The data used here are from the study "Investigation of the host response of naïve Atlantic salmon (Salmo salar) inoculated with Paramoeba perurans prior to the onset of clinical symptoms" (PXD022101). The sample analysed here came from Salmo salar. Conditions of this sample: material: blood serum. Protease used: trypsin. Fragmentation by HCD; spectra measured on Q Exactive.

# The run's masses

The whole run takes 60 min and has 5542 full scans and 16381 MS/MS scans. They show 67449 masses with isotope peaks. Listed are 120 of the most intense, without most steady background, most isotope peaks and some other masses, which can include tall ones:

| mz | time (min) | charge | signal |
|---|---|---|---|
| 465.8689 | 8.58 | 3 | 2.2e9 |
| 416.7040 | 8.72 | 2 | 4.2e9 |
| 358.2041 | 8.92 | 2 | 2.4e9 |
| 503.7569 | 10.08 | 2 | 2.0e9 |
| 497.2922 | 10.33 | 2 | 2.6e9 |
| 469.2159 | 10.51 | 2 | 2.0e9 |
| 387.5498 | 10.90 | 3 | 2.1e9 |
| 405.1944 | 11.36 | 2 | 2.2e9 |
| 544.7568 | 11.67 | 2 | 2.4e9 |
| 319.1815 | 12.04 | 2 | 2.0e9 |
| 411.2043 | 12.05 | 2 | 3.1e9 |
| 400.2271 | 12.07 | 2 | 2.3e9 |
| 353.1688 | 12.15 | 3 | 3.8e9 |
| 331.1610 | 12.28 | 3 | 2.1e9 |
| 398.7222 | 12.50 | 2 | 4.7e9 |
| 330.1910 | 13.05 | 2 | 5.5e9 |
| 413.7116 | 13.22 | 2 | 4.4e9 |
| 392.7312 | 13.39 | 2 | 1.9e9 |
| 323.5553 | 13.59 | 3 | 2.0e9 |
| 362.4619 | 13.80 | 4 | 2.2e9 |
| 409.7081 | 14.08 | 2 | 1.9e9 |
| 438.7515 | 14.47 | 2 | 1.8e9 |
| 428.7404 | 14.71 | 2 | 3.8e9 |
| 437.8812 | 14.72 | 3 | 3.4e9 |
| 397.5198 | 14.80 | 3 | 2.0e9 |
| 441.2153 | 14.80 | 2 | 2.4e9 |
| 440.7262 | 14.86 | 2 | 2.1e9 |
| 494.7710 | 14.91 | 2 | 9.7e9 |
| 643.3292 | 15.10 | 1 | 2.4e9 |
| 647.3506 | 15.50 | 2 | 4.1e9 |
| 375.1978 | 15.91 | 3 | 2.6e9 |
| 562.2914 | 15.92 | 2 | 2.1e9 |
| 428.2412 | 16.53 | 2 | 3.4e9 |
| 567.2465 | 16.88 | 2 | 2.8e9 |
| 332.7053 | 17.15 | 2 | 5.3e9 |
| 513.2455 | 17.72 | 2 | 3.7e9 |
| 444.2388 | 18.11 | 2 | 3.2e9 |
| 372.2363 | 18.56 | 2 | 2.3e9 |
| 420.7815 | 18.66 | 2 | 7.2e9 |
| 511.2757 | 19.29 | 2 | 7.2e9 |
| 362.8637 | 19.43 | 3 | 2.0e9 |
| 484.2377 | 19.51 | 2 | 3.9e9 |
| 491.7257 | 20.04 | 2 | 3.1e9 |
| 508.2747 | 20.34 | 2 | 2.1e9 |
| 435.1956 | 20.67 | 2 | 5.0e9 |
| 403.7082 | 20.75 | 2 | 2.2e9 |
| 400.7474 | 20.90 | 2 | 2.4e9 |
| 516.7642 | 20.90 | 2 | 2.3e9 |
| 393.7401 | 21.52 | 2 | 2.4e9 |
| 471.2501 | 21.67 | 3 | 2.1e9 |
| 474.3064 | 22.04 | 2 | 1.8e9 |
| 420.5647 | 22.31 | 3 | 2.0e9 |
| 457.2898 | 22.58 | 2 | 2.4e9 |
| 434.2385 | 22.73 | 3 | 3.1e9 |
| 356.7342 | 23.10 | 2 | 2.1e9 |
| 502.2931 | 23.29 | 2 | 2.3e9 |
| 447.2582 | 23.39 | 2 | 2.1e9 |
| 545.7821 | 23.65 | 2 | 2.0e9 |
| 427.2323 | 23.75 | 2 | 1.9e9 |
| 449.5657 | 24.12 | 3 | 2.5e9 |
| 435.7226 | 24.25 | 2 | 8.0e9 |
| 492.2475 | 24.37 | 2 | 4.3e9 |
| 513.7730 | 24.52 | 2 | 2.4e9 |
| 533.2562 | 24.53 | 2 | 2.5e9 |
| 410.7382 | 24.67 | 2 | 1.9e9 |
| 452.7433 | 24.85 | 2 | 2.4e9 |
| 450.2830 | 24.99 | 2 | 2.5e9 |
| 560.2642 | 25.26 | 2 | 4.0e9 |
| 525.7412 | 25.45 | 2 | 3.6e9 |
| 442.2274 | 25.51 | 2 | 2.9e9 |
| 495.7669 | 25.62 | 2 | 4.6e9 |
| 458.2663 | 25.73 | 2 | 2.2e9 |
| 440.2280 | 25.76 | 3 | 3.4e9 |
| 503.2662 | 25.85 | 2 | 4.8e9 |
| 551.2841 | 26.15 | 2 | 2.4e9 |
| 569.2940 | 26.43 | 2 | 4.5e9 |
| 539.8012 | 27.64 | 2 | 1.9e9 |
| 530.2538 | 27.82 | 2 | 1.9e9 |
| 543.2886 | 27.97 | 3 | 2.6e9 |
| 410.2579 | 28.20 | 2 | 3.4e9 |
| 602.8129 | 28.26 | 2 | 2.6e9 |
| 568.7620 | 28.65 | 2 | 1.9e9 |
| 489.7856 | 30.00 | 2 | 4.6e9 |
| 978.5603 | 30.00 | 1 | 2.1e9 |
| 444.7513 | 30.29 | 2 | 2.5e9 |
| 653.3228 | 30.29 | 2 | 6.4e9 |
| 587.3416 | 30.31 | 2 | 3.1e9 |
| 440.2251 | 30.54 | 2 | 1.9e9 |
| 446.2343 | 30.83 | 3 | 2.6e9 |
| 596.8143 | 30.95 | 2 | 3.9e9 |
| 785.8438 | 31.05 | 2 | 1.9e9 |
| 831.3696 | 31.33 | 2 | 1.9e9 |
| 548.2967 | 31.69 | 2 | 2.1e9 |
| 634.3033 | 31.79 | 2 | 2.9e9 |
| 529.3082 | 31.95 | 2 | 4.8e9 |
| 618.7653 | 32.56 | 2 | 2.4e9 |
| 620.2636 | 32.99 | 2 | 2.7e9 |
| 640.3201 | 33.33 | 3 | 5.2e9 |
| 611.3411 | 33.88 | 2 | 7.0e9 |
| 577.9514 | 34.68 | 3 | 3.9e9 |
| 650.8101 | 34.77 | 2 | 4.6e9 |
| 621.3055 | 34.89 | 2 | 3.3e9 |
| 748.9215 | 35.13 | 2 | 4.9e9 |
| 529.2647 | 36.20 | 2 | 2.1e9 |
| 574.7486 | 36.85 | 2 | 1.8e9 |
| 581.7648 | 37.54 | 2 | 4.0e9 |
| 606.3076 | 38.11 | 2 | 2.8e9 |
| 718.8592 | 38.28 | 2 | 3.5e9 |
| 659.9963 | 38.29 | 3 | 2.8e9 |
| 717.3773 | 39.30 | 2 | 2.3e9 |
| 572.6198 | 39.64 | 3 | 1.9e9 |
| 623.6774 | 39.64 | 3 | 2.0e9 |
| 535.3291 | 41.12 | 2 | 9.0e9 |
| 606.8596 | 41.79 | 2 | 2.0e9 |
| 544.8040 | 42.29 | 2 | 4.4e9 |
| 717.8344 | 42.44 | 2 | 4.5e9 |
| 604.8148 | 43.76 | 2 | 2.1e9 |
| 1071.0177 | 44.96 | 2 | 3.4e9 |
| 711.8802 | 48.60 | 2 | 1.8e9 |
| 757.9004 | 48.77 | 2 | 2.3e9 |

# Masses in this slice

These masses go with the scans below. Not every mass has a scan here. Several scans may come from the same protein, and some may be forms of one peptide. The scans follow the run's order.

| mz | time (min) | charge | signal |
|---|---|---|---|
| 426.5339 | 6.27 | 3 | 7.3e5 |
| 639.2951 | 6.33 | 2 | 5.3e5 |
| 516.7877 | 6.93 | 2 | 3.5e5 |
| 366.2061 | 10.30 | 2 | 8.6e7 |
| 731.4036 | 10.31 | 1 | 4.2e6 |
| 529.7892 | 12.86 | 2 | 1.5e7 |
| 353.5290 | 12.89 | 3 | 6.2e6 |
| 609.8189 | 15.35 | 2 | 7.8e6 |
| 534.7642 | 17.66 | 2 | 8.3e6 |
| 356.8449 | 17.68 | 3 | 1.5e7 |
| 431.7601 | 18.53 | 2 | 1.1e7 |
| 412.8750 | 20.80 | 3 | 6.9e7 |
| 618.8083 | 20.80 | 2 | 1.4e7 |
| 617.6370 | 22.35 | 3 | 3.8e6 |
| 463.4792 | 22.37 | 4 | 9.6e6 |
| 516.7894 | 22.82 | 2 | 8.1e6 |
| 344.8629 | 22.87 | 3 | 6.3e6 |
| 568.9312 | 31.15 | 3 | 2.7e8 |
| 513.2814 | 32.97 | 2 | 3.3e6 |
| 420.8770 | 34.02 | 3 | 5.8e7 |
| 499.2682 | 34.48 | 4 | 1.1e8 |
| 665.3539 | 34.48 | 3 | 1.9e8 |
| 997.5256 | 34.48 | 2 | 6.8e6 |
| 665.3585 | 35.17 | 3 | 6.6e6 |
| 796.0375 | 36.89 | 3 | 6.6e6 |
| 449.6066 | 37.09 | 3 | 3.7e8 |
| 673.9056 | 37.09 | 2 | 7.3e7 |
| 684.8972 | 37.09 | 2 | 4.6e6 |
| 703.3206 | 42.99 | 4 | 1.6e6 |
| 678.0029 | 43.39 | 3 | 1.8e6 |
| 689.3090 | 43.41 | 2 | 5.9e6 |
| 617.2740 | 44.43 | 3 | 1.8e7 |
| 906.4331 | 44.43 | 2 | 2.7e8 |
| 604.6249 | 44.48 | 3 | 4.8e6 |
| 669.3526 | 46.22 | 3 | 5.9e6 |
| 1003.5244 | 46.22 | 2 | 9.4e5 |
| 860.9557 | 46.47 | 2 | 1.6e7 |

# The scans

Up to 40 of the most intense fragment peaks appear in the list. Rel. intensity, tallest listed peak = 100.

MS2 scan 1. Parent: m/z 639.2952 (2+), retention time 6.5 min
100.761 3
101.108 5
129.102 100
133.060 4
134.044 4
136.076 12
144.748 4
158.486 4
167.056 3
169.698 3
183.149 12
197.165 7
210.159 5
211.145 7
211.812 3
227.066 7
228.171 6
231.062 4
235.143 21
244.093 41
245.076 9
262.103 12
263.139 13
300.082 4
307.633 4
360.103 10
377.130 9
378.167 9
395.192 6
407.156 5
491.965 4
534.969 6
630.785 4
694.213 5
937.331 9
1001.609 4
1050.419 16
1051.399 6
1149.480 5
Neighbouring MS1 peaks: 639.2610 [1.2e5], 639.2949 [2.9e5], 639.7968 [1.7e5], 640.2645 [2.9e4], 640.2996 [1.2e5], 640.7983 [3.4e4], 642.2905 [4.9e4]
Peptide call: KVIDKTGGDDDD - fairly confident, 90%
Protein: Prothrombin (LOC106561958, A0A1S3KUC3)
Peak identities: y1 134.044, y7 694.213, y9 937.331, y10 1050.419, y11 1149.480, b2 228.171, y2-H2O 231.062, b2-H2O 210.159, b2-NH3 211.145, a1 101.108, parent-NH3(2+) 630.785

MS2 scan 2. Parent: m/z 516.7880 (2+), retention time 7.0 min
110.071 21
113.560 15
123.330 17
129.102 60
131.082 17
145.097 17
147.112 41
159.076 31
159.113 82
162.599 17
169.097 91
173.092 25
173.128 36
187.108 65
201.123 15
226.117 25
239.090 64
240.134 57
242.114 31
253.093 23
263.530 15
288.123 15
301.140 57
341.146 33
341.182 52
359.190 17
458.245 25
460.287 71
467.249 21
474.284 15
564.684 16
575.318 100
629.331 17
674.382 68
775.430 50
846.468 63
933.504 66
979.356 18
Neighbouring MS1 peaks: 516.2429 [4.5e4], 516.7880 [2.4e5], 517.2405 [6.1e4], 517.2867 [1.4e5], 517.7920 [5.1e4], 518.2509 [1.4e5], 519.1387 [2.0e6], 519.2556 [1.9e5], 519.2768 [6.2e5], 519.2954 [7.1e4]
Peptide call: VSATVDGK(cam)AK - leaning, 70%
Protein: Prothrombin (LOC106561958, A0A1S3KUC3), if the peptide is right
Peak identities: y1 147.112, y4 460.287, y5 575.318, y6 674.382, y7 775.430, y8 846.468, y9 933.504, y9(2+) 467.249, b2 187.108, b4 359.190, y1-H2O 129.102, y2-NH3 201.123, y9-H2O(2+) 458.245, b2-H2O 169.097, b3-H2O 240.134, b4-H2O 341.182, a2 159.113, int. SA-CO 131.082, int. AT-CO 145.097, int. SA 159.076, int. AT 173.092

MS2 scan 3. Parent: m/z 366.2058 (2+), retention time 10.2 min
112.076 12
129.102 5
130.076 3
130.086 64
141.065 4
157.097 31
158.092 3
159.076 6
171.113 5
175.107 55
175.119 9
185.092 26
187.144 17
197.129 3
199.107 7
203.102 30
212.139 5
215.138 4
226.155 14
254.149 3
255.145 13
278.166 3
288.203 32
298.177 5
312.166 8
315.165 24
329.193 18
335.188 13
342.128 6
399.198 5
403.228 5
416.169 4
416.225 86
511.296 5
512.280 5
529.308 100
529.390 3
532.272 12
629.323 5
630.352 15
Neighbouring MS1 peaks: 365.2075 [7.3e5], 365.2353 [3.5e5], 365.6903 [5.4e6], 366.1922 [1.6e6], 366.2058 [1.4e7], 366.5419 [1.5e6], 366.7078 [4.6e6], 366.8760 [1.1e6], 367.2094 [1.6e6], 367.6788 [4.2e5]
Peptide call: TTLSGPR - confident, 99%
Protein: Prothrombin (LOC106561958, A0A1S3KUC3)
Peak identities: y1 175.119, y3 329.193, y4 416.225, y5 529.308, y6 630.352, b2 203.102, y1-NH3 158.092, y2-NH3 255.145, y3-NH3 312.166, y4-NH3 399.198, y5-H2O 511.296, y5-NH3 512.280, b2-H2O 185.092, b3-H2O 298.177, a2 175.107, int. TL-CO 187.144, int. TL-H2O 197.129, int. TL 215.138

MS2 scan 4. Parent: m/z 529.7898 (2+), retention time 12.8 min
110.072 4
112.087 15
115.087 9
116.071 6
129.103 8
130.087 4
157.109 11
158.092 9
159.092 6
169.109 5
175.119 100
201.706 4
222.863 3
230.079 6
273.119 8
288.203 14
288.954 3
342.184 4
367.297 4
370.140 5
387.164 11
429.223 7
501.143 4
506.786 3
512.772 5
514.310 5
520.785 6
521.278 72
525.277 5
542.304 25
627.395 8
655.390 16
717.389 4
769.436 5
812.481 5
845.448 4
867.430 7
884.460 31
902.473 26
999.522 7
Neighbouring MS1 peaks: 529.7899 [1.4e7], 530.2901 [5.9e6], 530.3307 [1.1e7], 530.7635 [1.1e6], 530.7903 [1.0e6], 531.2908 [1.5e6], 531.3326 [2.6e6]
Peptide call: RGGASLINDR - confident, 99%
Protein: Mannan-binding lectin serine protease 2 (LOC106597909, A0A1S3QWE3)
Peak identities: y1 175.119, y6 717.389, y8 845.448, y9 902.473, b4 342.184, b5 429.223, b6 542.304, b7 655.390, b8 769.436, b9 884.460, y1-H2O 157.109, y1-NH3 158.092, y2-NH3 273.119, y3-NH3 387.164, b6-NH3 525.277, b9-NH3 867.430, a6 514.310, a7 627.395, parent-H2O(2+) 520.785, parent-NH3(2+) 521.278, int. ND 230.079, imm(R-NH3) 112.087

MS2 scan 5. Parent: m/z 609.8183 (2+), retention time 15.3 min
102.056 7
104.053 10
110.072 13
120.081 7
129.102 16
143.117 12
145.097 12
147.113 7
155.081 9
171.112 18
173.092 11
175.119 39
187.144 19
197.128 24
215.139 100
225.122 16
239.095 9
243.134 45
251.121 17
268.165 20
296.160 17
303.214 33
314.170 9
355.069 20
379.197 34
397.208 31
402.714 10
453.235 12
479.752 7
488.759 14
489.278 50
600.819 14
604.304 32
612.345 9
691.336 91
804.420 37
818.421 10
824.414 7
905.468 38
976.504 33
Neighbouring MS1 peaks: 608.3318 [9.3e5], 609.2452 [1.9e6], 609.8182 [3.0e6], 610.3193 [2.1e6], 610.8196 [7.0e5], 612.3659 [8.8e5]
Peptide call: no confident match

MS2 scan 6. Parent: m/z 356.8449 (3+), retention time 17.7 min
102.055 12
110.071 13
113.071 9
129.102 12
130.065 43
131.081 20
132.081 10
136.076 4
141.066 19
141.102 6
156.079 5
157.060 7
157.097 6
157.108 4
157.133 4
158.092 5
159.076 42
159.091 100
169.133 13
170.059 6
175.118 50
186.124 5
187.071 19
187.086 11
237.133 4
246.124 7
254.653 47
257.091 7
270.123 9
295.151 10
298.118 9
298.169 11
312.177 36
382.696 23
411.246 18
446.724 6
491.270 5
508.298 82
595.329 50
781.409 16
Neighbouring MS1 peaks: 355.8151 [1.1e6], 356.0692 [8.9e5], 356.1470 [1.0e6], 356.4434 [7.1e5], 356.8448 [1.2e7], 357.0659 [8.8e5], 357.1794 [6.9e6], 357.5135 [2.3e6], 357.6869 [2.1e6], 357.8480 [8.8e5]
Peptide call: TGEWSPVHR - confident, 99%
Protein: Mannan-binding lectin serine protease 2 (LOC106597909, A0A1S3QWE3)
Peak identities: y1 175.118, y2 312.177, y3 411.246, y4 508.298, y4(2+) 254.653, y5 595.329, y5(2+) 298.169, y6 781.409, b2 159.076, y1-H2O 157.108, y1-NH3 158.092, y2-NH3 295.151, y4-NH3 491.270, y6-NH3(2+) 382.696, y7-H2O(2+) 446.724, b2-H2O 141.066, a2 131.081, int. GE 187.071, int. VH 237.133, imm(E) 102.055, imm(H) 110.071, imm(W) 159.091

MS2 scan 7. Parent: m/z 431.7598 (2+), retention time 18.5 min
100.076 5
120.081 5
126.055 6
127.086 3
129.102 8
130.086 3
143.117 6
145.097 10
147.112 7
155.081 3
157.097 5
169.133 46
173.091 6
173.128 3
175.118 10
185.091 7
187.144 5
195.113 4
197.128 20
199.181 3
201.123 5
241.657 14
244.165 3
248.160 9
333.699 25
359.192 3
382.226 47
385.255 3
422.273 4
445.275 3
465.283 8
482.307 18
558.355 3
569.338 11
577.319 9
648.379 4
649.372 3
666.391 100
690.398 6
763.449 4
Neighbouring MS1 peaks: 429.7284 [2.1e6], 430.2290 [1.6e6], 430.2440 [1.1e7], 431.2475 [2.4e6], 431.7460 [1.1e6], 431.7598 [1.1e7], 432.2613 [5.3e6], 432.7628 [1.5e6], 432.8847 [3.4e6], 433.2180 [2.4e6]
Peptide call: VPPSPPLR - confident, 99%
Protein: Mannan-binding lectin serine protease 2 (LOC106597909, A0A1S3QWE3)
Peak identities: y1 175.118, y3 385.255, y4 482.307, y4(2+) 241.657, y5 569.338, y6 666.391, y6(2+) 333.699, y7 763.449, y7(2+) 382.226, b2 197.128, y4-NH3 465.283, y6-H2O 648.379, y6-NH3 649.372, a2 169.133, int. PS-CO 157.097, int. PS 185.091, int. PP 195.113

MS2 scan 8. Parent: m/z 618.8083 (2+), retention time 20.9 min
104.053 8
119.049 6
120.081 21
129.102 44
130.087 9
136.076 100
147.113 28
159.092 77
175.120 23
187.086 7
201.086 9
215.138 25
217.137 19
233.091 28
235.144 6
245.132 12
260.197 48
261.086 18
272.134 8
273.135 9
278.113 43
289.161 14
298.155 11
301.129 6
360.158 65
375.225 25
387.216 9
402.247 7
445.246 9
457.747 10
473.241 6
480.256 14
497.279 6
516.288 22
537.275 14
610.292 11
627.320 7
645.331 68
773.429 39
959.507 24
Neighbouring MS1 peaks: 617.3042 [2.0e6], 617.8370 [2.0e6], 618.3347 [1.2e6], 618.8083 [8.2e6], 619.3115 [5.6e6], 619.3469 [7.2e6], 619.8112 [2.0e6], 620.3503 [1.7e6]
Peptide call: YNWKENLNR - confident, 99%
Protein: Prothrombin (LOC106561958, A0A1S3KUC3)
Peak identities: y1 175.120, y2 289.161, y3 402.247, y4 516.288, y5 645.331, y6 773.429, y6(2+) 387.216, y7 959.507, y7(2+) 480.256, y8(2+) 537.275, b2 278.113, y2-NH3 272.134, y5-H2O 627.320, b2-NH3 261.086, parent-NH3(2+) 610.292, int. NW-CO 273.135, int. NW 301.129, imm(Y) 136.076, imm(W) 159.092

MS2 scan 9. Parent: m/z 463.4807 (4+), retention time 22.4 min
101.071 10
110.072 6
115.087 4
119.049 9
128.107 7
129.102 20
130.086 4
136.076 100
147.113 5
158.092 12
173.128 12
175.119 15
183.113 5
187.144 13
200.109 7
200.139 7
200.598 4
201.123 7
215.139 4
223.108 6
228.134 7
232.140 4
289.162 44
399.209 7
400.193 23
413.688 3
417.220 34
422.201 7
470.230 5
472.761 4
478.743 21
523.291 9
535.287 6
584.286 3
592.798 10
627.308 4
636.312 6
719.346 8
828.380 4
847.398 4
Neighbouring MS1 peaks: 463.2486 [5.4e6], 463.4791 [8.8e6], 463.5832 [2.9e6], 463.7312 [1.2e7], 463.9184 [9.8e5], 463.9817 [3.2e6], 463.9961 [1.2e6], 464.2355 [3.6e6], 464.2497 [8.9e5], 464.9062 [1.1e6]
Peptide call: KDGREQELIDSYQGGR - confident, 99%
Protein: Prothrombin (LOC106561958, A0A1S3KUC3)
Peak identities: y1 175.119, y2 232.140, y3 289.162, y4 417.220, b7(2+) 422.201, b8(2+) 478.743, b9(2+) 535.287, b10(2+) 592.798, b11(2+) 636.312, y1-NH3 158.092, y4-H2O 399.209, y4-NH3 400.193, y4-NH3(2+) 200.598, b7-NH3(2+) 413.688, b8-NH3(2+) 470.230, b10-NH3(2+) 584.286, b11-H2O(2+) 627.308, imm(Q) 101.071, imm(Y) 136.076

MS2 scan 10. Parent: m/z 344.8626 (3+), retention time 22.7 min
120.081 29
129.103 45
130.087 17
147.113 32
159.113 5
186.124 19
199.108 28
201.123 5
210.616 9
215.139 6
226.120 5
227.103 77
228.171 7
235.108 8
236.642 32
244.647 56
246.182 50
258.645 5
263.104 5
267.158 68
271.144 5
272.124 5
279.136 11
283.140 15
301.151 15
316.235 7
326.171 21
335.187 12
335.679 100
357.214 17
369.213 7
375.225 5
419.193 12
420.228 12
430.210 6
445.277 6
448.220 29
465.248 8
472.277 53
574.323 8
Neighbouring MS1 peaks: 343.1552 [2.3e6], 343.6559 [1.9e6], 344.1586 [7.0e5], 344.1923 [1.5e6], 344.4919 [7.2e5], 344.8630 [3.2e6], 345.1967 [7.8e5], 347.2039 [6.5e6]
Peptide call: GKDFIPEVK - confident, 99%
Protein: Prothrombin (LOC106561958, A0A1S3KUC3) (or a close relative)
Peak identities: y1 147.113, y2 246.182, y3 375.225, y4 472.277, y4(2+) 236.642, b2 186.124, b3 301.151, b4 448.220, y1-H2O 129.103, y1-NH3 130.087, y2-H2O 228.171, y3-H2O 357.214, b3-H2O 283.140, b4-H2O 430.210, a4 420.228, int. PEV 326.171, imm(F) 120.081

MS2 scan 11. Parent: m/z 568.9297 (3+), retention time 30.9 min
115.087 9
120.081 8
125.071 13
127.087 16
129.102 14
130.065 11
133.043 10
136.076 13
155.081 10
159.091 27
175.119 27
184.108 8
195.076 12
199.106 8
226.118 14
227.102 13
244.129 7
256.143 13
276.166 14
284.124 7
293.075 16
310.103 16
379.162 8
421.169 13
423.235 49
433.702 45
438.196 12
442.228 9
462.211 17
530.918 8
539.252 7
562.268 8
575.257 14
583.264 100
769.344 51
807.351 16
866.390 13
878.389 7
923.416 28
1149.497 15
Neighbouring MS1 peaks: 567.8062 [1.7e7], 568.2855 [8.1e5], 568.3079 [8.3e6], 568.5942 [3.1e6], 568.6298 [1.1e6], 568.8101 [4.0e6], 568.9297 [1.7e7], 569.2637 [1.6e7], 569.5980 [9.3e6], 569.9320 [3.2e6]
Peptide call: NPDKTPEGPWC(cam)FTR - confident, 99%
Protein: Prothrombin (LOC106561958, A0A1S3KUC3)
Peak identities: y1 175.119, y2 276.166, y3 423.235, y4 583.264, y5 769.344, y6 866.390, y6(2+) 433.702, y7 923.416, y7(2+) 462.211, y9(2+) 575.257, y13(3+) 530.918, b2-NH3 195.076, b3-NH3 310.103, b4-NH3 438.196, a2 184.108, int. GP-CO 127.087, int. GP 155.081, int. TP 199.106, int. PE 227.102, int. DK 244.129, int. PEG 284.124, int. PDKT 442.228, imm(F) 120.081, imm(C(cam)) 133.043, imm(W) 159.091

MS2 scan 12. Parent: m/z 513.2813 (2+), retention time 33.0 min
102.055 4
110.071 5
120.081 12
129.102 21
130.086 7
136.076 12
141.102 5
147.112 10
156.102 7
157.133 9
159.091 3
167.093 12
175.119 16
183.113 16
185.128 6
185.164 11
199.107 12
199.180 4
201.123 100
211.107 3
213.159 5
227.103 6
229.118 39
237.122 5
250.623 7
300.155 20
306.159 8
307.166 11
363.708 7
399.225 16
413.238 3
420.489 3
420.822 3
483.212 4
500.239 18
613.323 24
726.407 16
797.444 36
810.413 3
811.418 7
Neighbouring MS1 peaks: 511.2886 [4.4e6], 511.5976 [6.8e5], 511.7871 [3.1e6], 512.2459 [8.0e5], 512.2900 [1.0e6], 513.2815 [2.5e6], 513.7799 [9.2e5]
Peptide call: DIALLH(cam)MR - leaning, 75%
Protein: Prothrombin (LOC106561958, A0A1S3KUC3), if the peptide is right
Peak identities: y1 175.119, y2 306.159, y3 500.239, y4 613.323, y4(2+) 307.166, y5 726.407, y5(2+) 363.708, y6 797.444, y6(2+) 399.225, b2 229.118, b3 300.155, b4 413.238, y3-NH3 483.212, b2-H2O 211.107, a2 201.123, int. IA-CO 157.133, int. IA 185.128, imm(H) 110.071

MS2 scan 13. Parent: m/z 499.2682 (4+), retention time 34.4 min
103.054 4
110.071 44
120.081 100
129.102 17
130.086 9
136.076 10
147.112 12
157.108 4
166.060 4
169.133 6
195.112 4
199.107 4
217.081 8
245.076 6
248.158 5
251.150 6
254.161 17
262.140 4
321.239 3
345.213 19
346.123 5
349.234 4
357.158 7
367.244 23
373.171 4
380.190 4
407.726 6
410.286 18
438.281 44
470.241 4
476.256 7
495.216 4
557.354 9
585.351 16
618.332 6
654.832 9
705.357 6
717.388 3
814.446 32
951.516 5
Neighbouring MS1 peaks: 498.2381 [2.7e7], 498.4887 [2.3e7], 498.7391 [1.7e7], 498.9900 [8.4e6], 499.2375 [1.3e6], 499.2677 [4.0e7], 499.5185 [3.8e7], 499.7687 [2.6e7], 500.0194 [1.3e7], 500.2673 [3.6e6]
Peptide call: RPIAFTDEIHPVC(cam)LPTK - confident, 99%
Protein: Prothrombin (LOC106561958, A0A1S3KUC3)
Peak identities: y1 147.112, y2 248.158, y3 345.213, y5 618.332, y6 717.388, y7 814.446, y7(2+) 407.726, y8(2+) 476.256, y11(2+) 654.832, y12(2+) 705.357, b2 254.161, b3 367.244, b4 438.281, b5 585.351, y1-H2O 129.102, y1-NH3 130.086, b3-H2O 349.234, a4 410.286, a5 557.354, int. PT 199.107, int. TD 217.081, int. DE 245.076, int. IH 251.150, int. TDE 346.123, int. PVC(cam) 357.158, int. EIH 380.190, int. PVC(cam)L 470.241, int. DEIH 495.216, imm(H) 110.071, imm(F) 120.081

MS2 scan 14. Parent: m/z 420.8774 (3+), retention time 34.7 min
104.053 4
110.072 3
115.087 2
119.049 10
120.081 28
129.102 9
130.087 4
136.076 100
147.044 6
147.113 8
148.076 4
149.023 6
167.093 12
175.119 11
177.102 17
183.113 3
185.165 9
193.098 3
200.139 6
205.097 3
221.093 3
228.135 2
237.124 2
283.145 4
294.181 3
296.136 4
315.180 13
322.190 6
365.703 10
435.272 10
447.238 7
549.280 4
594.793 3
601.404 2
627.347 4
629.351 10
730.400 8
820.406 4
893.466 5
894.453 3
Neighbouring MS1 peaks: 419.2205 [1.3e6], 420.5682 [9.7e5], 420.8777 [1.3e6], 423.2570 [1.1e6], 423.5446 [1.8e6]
Peptide call: YGFYTH(cam)LFR - fairly confident, 90%
Protein: Prothrombin (LOC106561958, A0A1S3KUC3)
Peak identities: y1 175.119, y2 322.190, y3 435.272, y4 629.351, y4(2+) 315.180, y5 730.400, y5(2+) 365.703, y6 893.466, y6(2+) 447.238, y8(2+) 549.280, b2 221.093, a2 193.098, int. GF-CO 177.102, int. GF 205.097, int. TH(cam) 296.136, imm(H) 110.072, imm(F) 120.081, imm(Y) 136.076

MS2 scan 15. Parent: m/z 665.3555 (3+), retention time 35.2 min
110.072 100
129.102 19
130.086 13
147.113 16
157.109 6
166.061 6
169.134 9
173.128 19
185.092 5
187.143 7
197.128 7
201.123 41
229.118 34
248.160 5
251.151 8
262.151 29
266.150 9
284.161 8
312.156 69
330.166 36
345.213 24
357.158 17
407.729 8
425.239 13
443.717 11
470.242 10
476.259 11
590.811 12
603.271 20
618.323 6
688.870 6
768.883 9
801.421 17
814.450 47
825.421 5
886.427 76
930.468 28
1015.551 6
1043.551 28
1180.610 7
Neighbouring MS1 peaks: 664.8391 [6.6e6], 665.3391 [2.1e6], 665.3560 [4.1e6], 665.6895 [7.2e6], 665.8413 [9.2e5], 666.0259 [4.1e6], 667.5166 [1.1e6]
Same neutral mass as scan 13, in a different charge state. Shared peaks include that scan's y1, y2, y3, y5, y7, y7(2+) and y8(2+).
Peptide call: RPIAFTDEIHPVC(cam)LPTK - confident, 99%
Protein: Prothrombin (LOC106561958, A0A1S3KUC3)
Peak identities: y1 147.113, y2 248.160, y3 345.213, y5 618.323, y7 814.450, y7(2+) 407.729, y8(2+) 476.259, b7 801.421, b8 930.468, b9 1043.551, b10 1180.610, b10(2+) 590.811, b12(2+) 688.870, b13(2+) 768.883, b14(2+) 825.421, y1-H2O 129.102, y1-NH3 130.086, a9 1015.551, int. PV-CO 169.134, int. PV 197.128, int. IH 251.151, int. PVC(cam) 357.158, int. PVC(cam)L 470.242, imm(H) 110.072

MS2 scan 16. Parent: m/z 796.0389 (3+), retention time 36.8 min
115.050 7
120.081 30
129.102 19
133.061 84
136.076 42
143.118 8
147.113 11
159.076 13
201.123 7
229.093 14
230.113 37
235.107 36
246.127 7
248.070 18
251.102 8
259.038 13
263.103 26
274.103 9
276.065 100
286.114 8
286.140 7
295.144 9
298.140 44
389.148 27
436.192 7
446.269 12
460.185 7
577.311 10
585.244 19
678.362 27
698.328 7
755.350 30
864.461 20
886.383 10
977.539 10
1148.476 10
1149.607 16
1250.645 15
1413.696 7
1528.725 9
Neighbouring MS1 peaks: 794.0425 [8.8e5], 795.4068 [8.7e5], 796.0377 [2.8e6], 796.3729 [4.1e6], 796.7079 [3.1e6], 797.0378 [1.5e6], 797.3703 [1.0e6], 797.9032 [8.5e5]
Peptide call: DC(cam)LANNGLDYTGDLSVTMNGKK - confident, 99%
Protein: Prothrombin (LOC106561958, A0A1S3KUC3)
Peak identities: y1 147.113, y4 446.269, y5 577.311, y6 678.362, y8 864.461, y9 977.539, y11 1149.607, y12 1250.645, y13 1413.696, y14 1528.725, b2 276.065, b3 389.148, b4 460.185, y1-H2O 129.102, a2 248.070, int. TG 159.076, int. LS 201.123, int. NN 229.093, int. TGD 274.103, int. NNG 286.114, int. GLD 286.140, imm(Y) 136.076

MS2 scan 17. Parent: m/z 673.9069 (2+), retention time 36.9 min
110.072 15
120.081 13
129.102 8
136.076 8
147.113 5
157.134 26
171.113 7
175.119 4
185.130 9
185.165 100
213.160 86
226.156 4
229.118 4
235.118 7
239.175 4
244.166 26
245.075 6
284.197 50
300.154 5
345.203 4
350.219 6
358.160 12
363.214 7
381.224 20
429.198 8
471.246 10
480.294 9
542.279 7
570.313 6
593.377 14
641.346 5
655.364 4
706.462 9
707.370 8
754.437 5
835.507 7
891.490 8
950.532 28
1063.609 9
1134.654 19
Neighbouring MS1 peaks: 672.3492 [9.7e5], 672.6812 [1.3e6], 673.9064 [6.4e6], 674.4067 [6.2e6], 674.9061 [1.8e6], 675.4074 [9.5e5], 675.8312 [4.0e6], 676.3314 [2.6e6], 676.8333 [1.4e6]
Peptide call: IVAIDEIIVHPK - confident, 99%
Protein: Prothrombin (LOC106561958, A0A1S3KUC3)
Peak identities: y1 147.113, y2 244.166, y3 381.224, y4 480.294, y5 593.377, y6 706.462, y7 835.507, y8 950.532, y9 1063.609, y10 1134.654, b2 213.160, b3 284.197, b6 641.346, b7 754.437, y1-H2O 129.102, y2-H2O 226.156, y3-H2O 363.214, a2 185.165, int. AI-CO 157.134, int. VA 171.113, int. AI 185.130, int. ID 229.118, int. HP 235.118, int. DE 245.075, int. AID 300.154, int. IVH 350.219, int. IDE 358.160, int. AIDE 429.198, int. IDEI 471.246, imm(H) 110.072

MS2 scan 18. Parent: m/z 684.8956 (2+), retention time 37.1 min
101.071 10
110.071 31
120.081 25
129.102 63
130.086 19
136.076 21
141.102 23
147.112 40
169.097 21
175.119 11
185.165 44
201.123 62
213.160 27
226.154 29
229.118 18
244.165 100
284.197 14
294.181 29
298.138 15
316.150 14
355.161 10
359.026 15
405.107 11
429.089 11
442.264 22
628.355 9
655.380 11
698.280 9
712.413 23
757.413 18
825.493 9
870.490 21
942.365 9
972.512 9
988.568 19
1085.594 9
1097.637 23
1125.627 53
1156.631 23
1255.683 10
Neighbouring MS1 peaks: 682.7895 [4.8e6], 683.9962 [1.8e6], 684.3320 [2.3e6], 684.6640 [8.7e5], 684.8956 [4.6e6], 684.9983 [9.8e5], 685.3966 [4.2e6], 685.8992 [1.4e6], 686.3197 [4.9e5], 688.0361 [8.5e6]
Against scan 17, this peptide measures about 21.98 Da heavier. Shared peaks include that scan's b2, b3, y1 and y2. Shifted by that mass: scan 17's y8 to 972.512, y9 to 1085.594, y10 to 1156.631.
Peptide call: IVAIDEIIVHPK with a sodium ion in place of a proton (+21.982 Da); the site is not settled - fairly confident, 90%
Protein: Prothrombin (LOC106561958, A0A1S3KUC3)
Peak identities: y1 147.112, y2 244.165, y8 972.512, y9 1085.594, y10 1156.631, y11(2+) 628.355, b2 213.160, b3 284.197, b9 988.568, b10 1125.627, y1-H2O 129.102, y1-NH3 130.086, y2-H2O 226.154, a2 185.165, a10 1097.637, imm(H) 110.071

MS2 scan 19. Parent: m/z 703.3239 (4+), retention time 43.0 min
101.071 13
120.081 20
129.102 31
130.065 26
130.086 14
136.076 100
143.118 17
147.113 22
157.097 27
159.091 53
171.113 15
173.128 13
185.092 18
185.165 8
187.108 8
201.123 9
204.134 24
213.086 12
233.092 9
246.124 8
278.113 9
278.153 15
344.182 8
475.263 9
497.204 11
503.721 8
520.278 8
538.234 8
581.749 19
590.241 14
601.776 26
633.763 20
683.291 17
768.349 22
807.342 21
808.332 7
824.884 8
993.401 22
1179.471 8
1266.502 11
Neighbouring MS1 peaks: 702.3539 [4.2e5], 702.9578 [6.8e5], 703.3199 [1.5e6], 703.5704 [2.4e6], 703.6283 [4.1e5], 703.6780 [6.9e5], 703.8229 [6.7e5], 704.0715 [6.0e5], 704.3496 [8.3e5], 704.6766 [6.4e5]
Peptide call: SPDDNRWYQIGIVSWGEGC(cam)DRDGK - fairly confident, 90%
Protein: Prothrombin (LOC106561958, A0A1S3KUC3)
Peak identities: y1 147.113, y2 204.134, y4 475.263, y4(3+) 159.091, y7 807.342, y9 993.401, y9(2+) 497.204, y10 1179.471, y10(2+) 590.241, y11 1266.502, y11(2+) 633.763, y12(2+) 683.291, y14(2+) 768.349, y15(2+) 824.884, b2 185.092, b9(2+) 581.749, y1-H2O 129.102, y1-NH3 130.086, y2-NH3 187.108, a2 157.097, int. IG-CO 143.118, int. IG 171.113, int. PD 213.086, imm(Q) 101.071, imm(Y) 136.076

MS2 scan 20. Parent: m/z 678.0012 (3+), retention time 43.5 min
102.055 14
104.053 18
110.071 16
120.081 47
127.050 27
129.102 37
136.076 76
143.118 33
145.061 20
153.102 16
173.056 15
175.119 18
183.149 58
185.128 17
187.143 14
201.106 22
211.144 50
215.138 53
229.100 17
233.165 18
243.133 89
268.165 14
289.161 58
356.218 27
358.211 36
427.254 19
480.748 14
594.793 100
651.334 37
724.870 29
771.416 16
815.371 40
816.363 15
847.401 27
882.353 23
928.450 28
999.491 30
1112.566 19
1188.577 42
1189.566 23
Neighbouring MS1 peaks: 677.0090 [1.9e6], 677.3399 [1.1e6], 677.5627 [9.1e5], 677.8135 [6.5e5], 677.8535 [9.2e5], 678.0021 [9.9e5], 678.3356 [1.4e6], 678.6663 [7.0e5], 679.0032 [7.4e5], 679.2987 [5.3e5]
Peptide call: GDSGGPLFLPMLGSGNKDNR - fairly confident, 90%
Protein: Mannan-binding lectin serine protease 2 (LOC106597909, A0A1S3QWE3)
Peak identities: y1 175.119, y2 289.161, y8 847.401, y9(2+) 480.748, y11 1188.577, y11(2+) 594.793, y12(2+) 651.334, y13(2+) 724.870, b2 173.056, a2 145.061, int. GPL 268.165, int. PLF 358.211, imm(M) 104.053, imm(F) 120.081

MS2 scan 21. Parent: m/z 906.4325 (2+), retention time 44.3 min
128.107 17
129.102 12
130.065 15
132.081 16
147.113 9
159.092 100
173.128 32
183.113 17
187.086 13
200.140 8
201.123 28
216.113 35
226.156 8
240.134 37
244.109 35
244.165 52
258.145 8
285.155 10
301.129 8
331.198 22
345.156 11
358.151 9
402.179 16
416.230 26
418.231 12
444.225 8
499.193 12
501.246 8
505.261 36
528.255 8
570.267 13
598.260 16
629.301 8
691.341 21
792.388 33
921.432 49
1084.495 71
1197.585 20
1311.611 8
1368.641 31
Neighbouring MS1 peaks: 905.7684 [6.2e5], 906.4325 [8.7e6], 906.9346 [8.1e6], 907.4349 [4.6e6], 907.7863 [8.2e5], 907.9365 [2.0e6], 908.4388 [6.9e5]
Peptide call: VTGWGNLYETWSSSPK - confident, 99%
Protein: Prothrombin (LOC106561958, A0A1S3KUC3)
Peak identities: y1 147.113, y2 244.165, y3 331.198, y4 418.231, y5 505.261, y6 691.341, y7 792.388, y8 921.432, y9 1084.495, y10 1197.585, y11 1311.611, y12 1368.641, b2 201.123, b3 258.145, b4 444.225, b5 501.246, y1-H2O 129.102, y2-H2O 226.156, b2-H2O 183.113, b3-H2O 240.134, b6-NH3 598.260, a2 173.128, a4 416.230, int. GW-CO 216.113, int. GW 244.109, int. GNL 285.155, int. GWG 301.129, int. TGW 345.156, int. WGN 358.151, int. TGWG 402.179, imm(W) 159.092

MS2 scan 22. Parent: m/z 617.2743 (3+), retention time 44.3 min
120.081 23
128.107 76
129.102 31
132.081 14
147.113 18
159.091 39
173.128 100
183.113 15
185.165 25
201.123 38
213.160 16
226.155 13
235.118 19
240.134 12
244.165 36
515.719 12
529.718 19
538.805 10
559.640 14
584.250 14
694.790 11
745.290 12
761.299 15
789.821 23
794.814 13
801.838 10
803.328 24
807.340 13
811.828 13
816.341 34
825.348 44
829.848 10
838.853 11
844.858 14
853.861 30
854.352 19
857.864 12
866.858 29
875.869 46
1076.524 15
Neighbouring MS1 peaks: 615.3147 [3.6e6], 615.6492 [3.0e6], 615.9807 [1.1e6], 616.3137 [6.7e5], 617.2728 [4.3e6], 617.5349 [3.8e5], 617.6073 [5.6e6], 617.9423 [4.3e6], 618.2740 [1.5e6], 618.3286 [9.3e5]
Peptide call: VTGWGNLYETWSSSPK and a calcium ion in place of two protons (+37.947 Da), position not fixed by the fragments - tentative, 40%
Protein: Prothrombin (LOC106561958, A0A1S3KUC3), if the peptide is right
Peak identities: y1 147.113, y2 244.165, y14(2+) 825.348, y15(2+) 875.869, y15(3+) 584.250, b2 201.123, y1-H2O 129.102, y2-H2O 226.155, y12-H2O(2+) 694.790, y14-H2O(2+) 816.341, b2-H2O 183.113, b3-H2O 240.134, a2 173.128, imm(W) 159.091

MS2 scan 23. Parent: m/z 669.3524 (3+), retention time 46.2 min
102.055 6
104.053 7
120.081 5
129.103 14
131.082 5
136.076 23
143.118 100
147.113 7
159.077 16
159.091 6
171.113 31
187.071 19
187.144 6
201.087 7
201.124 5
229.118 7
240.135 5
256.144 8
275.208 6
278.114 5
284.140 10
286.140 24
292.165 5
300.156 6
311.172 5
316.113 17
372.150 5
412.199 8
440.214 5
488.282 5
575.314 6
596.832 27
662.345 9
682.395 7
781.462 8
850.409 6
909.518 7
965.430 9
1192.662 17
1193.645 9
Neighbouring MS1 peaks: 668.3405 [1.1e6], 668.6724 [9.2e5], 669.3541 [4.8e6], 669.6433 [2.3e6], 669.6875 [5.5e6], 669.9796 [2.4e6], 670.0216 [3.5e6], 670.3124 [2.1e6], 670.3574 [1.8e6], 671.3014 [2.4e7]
Peptide call: GIDAEVASAPWQVMLYKK - fairly confident, 90%
Protein: Prothrombin (LOC106561958, A0A1S3KUC3)
Peak identities: y1 147.113, y2 275.208, y5 682.395, y6 781.462, y7 909.518, y9 1192.662, y9(2+) 596.832, b2 171.113, b3 286.140, y1-H2O 129.103, a2 143.118, int. AS-CO 131.082, int. AS 159.077, int. DA 187.071, int. AE 201.087, int. ID-CO 201.124, int. ID 229.118, int. PW-CO 256.144, int. PW 284.140, int. YK 292.165, int. IDA 300.156, int. DAE 316.113, int. PWQ 412.199, imm(E) 102.055, imm(M) 104.053, imm(Y) 136.076, imm(W) 159.091

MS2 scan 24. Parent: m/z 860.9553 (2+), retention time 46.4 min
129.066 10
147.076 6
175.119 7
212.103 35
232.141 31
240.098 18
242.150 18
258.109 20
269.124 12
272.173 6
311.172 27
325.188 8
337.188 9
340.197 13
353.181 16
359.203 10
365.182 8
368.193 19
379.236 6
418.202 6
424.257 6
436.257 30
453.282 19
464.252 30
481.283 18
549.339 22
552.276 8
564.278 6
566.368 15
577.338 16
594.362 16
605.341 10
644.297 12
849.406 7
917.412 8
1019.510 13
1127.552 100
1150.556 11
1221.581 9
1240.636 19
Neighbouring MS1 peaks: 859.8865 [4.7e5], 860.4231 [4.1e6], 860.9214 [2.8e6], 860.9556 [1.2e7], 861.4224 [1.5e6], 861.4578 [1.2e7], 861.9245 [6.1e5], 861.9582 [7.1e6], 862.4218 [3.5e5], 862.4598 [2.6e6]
Peptide call: LGPNVLPIC(cam)LPEADGR - fairly confident, 90%
Protein: Mannan-binding lectin serine protease 2 (LOC106597909, A0A1S3QWE3)
Peak identities: y1 175.119, y2 232.141, y4 418.202, y6 644.297, y8 917.412, y10 1127.552, y10(2+) 564.278, y11 1240.636, b5 481.283, b6 594.362, b4-NH3 365.182, b5-NH3 464.252, b6-NH3 577.338, a5 453.282, a6 566.368, int. PN 212.103, int. GPN 269.124, int. PNV 311.172, int. GPNV 368.193, int. PNVL 424.257
Likely co-fragmented peptide: EQLQAMGLEDVFSPR/2 at m/z 860.42, with b2 258.109, y2 272.173, y3 359.203, y5 605.341, y7 849.406, y9 1019.510, y10 1150.556

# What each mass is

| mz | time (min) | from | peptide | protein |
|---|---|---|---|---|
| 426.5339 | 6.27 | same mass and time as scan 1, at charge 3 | KVIDKTGGDDDD | Prothrombin (A0A1S3KUC3) |
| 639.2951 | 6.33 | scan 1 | KVIDKTGGDDDD | Prothrombin (A0A1S3KUC3) |
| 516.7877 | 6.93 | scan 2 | VSATVDGK(cam)AK (uncertain) | Prothrombin (A0A1S3KUC3), if the peptide is right |
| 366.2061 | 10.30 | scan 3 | TTLSGPR | Prothrombin (A0A1S3KUC3) |
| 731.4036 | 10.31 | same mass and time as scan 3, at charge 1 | TTLSGPR | Prothrombin (A0A1S3KUC3) |
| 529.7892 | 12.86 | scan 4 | RGGASLINDR | Mannan-binding lectin serine protease 2 (A0A1S3QWE3) |
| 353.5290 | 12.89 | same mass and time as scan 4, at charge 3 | RGGASLINDR | Mannan-binding lectin serine protease 2 (A0A1S3QWE3) |
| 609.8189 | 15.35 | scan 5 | unknown | - |
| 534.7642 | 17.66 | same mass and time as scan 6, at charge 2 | TGEWSPVHR | Mannan-binding lectin serine protease 2 (A0A1S3QWE3) |
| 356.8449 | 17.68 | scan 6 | TGEWSPVHR | Mannan-binding lectin serine protease 2 (A0A1S3QWE3) |
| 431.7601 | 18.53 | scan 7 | VPPSPPLR | Mannan-binding lectin serine protease 2 (A0A1S3QWE3) |
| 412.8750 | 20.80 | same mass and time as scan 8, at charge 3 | YNWKENLNR | Prothrombin (A0A1S3KUC3) |
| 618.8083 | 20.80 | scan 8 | YNWKENLNR | Prothrombin (A0A1S3KUC3) |
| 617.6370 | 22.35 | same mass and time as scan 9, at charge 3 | KDGREQELIDSYQGGR | Prothrombin (A0A1S3KUC3) |
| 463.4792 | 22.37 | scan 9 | KDGREQELIDSYQGGR | Prothrombin (A0A1S3KUC3) |
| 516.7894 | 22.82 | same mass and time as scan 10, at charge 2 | GKDFIPEVK | Prothrombin (A0A1S3KUC3) (or a close relative) |
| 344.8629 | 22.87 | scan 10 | GKDFIPEVK | Prothrombin (A0A1S3KUC3) (or a close relative) |
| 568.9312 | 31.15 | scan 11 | NPDKTPEGPWC(cam)FTR | Prothrombin (A0A1S3KUC3) |
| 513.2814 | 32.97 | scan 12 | DIALLH(cam)MR (uncertain) | Prothrombin (A0A1S3KUC3), if the peptide is right |
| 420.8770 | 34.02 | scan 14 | YGFYTH(cam)LFR | Prothrombin (A0A1S3KUC3) |
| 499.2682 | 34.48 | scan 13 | RPIAFTDEIHPVC(cam)LPTK | Prothrombin (A0A1S3KUC3) |
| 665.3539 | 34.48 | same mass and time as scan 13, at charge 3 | RPIAFTDEIHPVC(cam)LPTK | Prothrombin (A0A1S3KUC3) |
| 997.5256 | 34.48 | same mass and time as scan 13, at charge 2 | RPIAFTDEIHPVC(cam)LPTK | Prothrombin (A0A1S3KUC3) |
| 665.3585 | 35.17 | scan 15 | RPIAFTDEIHPVC(cam)LPTK | Prothrombin (A0A1S3KUC3) |
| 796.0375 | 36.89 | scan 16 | DC(cam)LANNGLDYTGDLSVTMNGKK | Prothrombin (A0A1S3KUC3) |
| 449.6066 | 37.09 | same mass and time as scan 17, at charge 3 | IVAIDEIIVHPK | Prothrombin (A0A1S3KUC3) |
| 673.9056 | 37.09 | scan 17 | IVAIDEIIVHPK | Prothrombin (A0A1S3KUC3) |
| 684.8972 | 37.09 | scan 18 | IVAIDEIIVHPK with a sodium ion in place of a proton (+21.982 Da); the site is not settled | Prothrombin (A0A1S3KUC3) |
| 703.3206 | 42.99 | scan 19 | SPDDNRWYQIGIVSWGEGC(cam)DRDGK | Prothrombin (A0A1S3KUC3) |
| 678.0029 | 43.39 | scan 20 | GDSGGPLFLPMLGSGNKDNR | Mannan-binding lectin serine protease 2 (A0A1S3QWE3) |
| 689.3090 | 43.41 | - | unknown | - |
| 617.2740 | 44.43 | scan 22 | VTGWGNLYETWSSSPK, carrying a calcium ion in place of two protons (+37.947 Da) at an undetermined site (only a guess) | Prothrombin (A0A1S3KUC3), if the peptide is right |
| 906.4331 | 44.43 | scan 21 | VTGWGNLYETWSSSPK | Prothrombin (A0A1S3KUC3) |
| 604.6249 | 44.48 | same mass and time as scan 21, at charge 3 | VTGWGNLYETWSSSPK | Prothrombin (A0A1S3KUC3) |
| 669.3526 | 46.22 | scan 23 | GIDAEVASAPWQVMLYKK | Prothrombin (A0A1S3KUC3) |
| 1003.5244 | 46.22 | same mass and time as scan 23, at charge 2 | GIDAEVASAPWQVMLYKK | Prothrombin (A0A1S3KUC3) |
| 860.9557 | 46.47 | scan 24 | LGPNVLPIC(cam)LPEADGR | Mannan-binding lectin serine protease 2 (A0A1S3QWE3) |

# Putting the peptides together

- Scans 1, 3, 8, 9, 10, 11, 13, 14, 15, 16, 17, 18, 19, 21 and 23: 13 peptides of Prothrombin (LOC106561958, A0A1S3KUC3). These scans cover residues 164-177, 214-235, 250-258, 311-317, 345-360, 364-381, 438-458, 467-483, 498-513, 572-604 and 611-622 of its 622 residues. 1 of the peptides could also come from a close relative. Scans 2, 12 and 22 may belong here too.
- Scans 4, 6, 7, 20 and 24: 5 peptides of Mannan-binding lectin serine protease 2 (LOC106597909, A0A1S3QWE3). These scans cover residues 253-260, 339-347, 455-464, 541-556 and 631-650 of its 696 residues.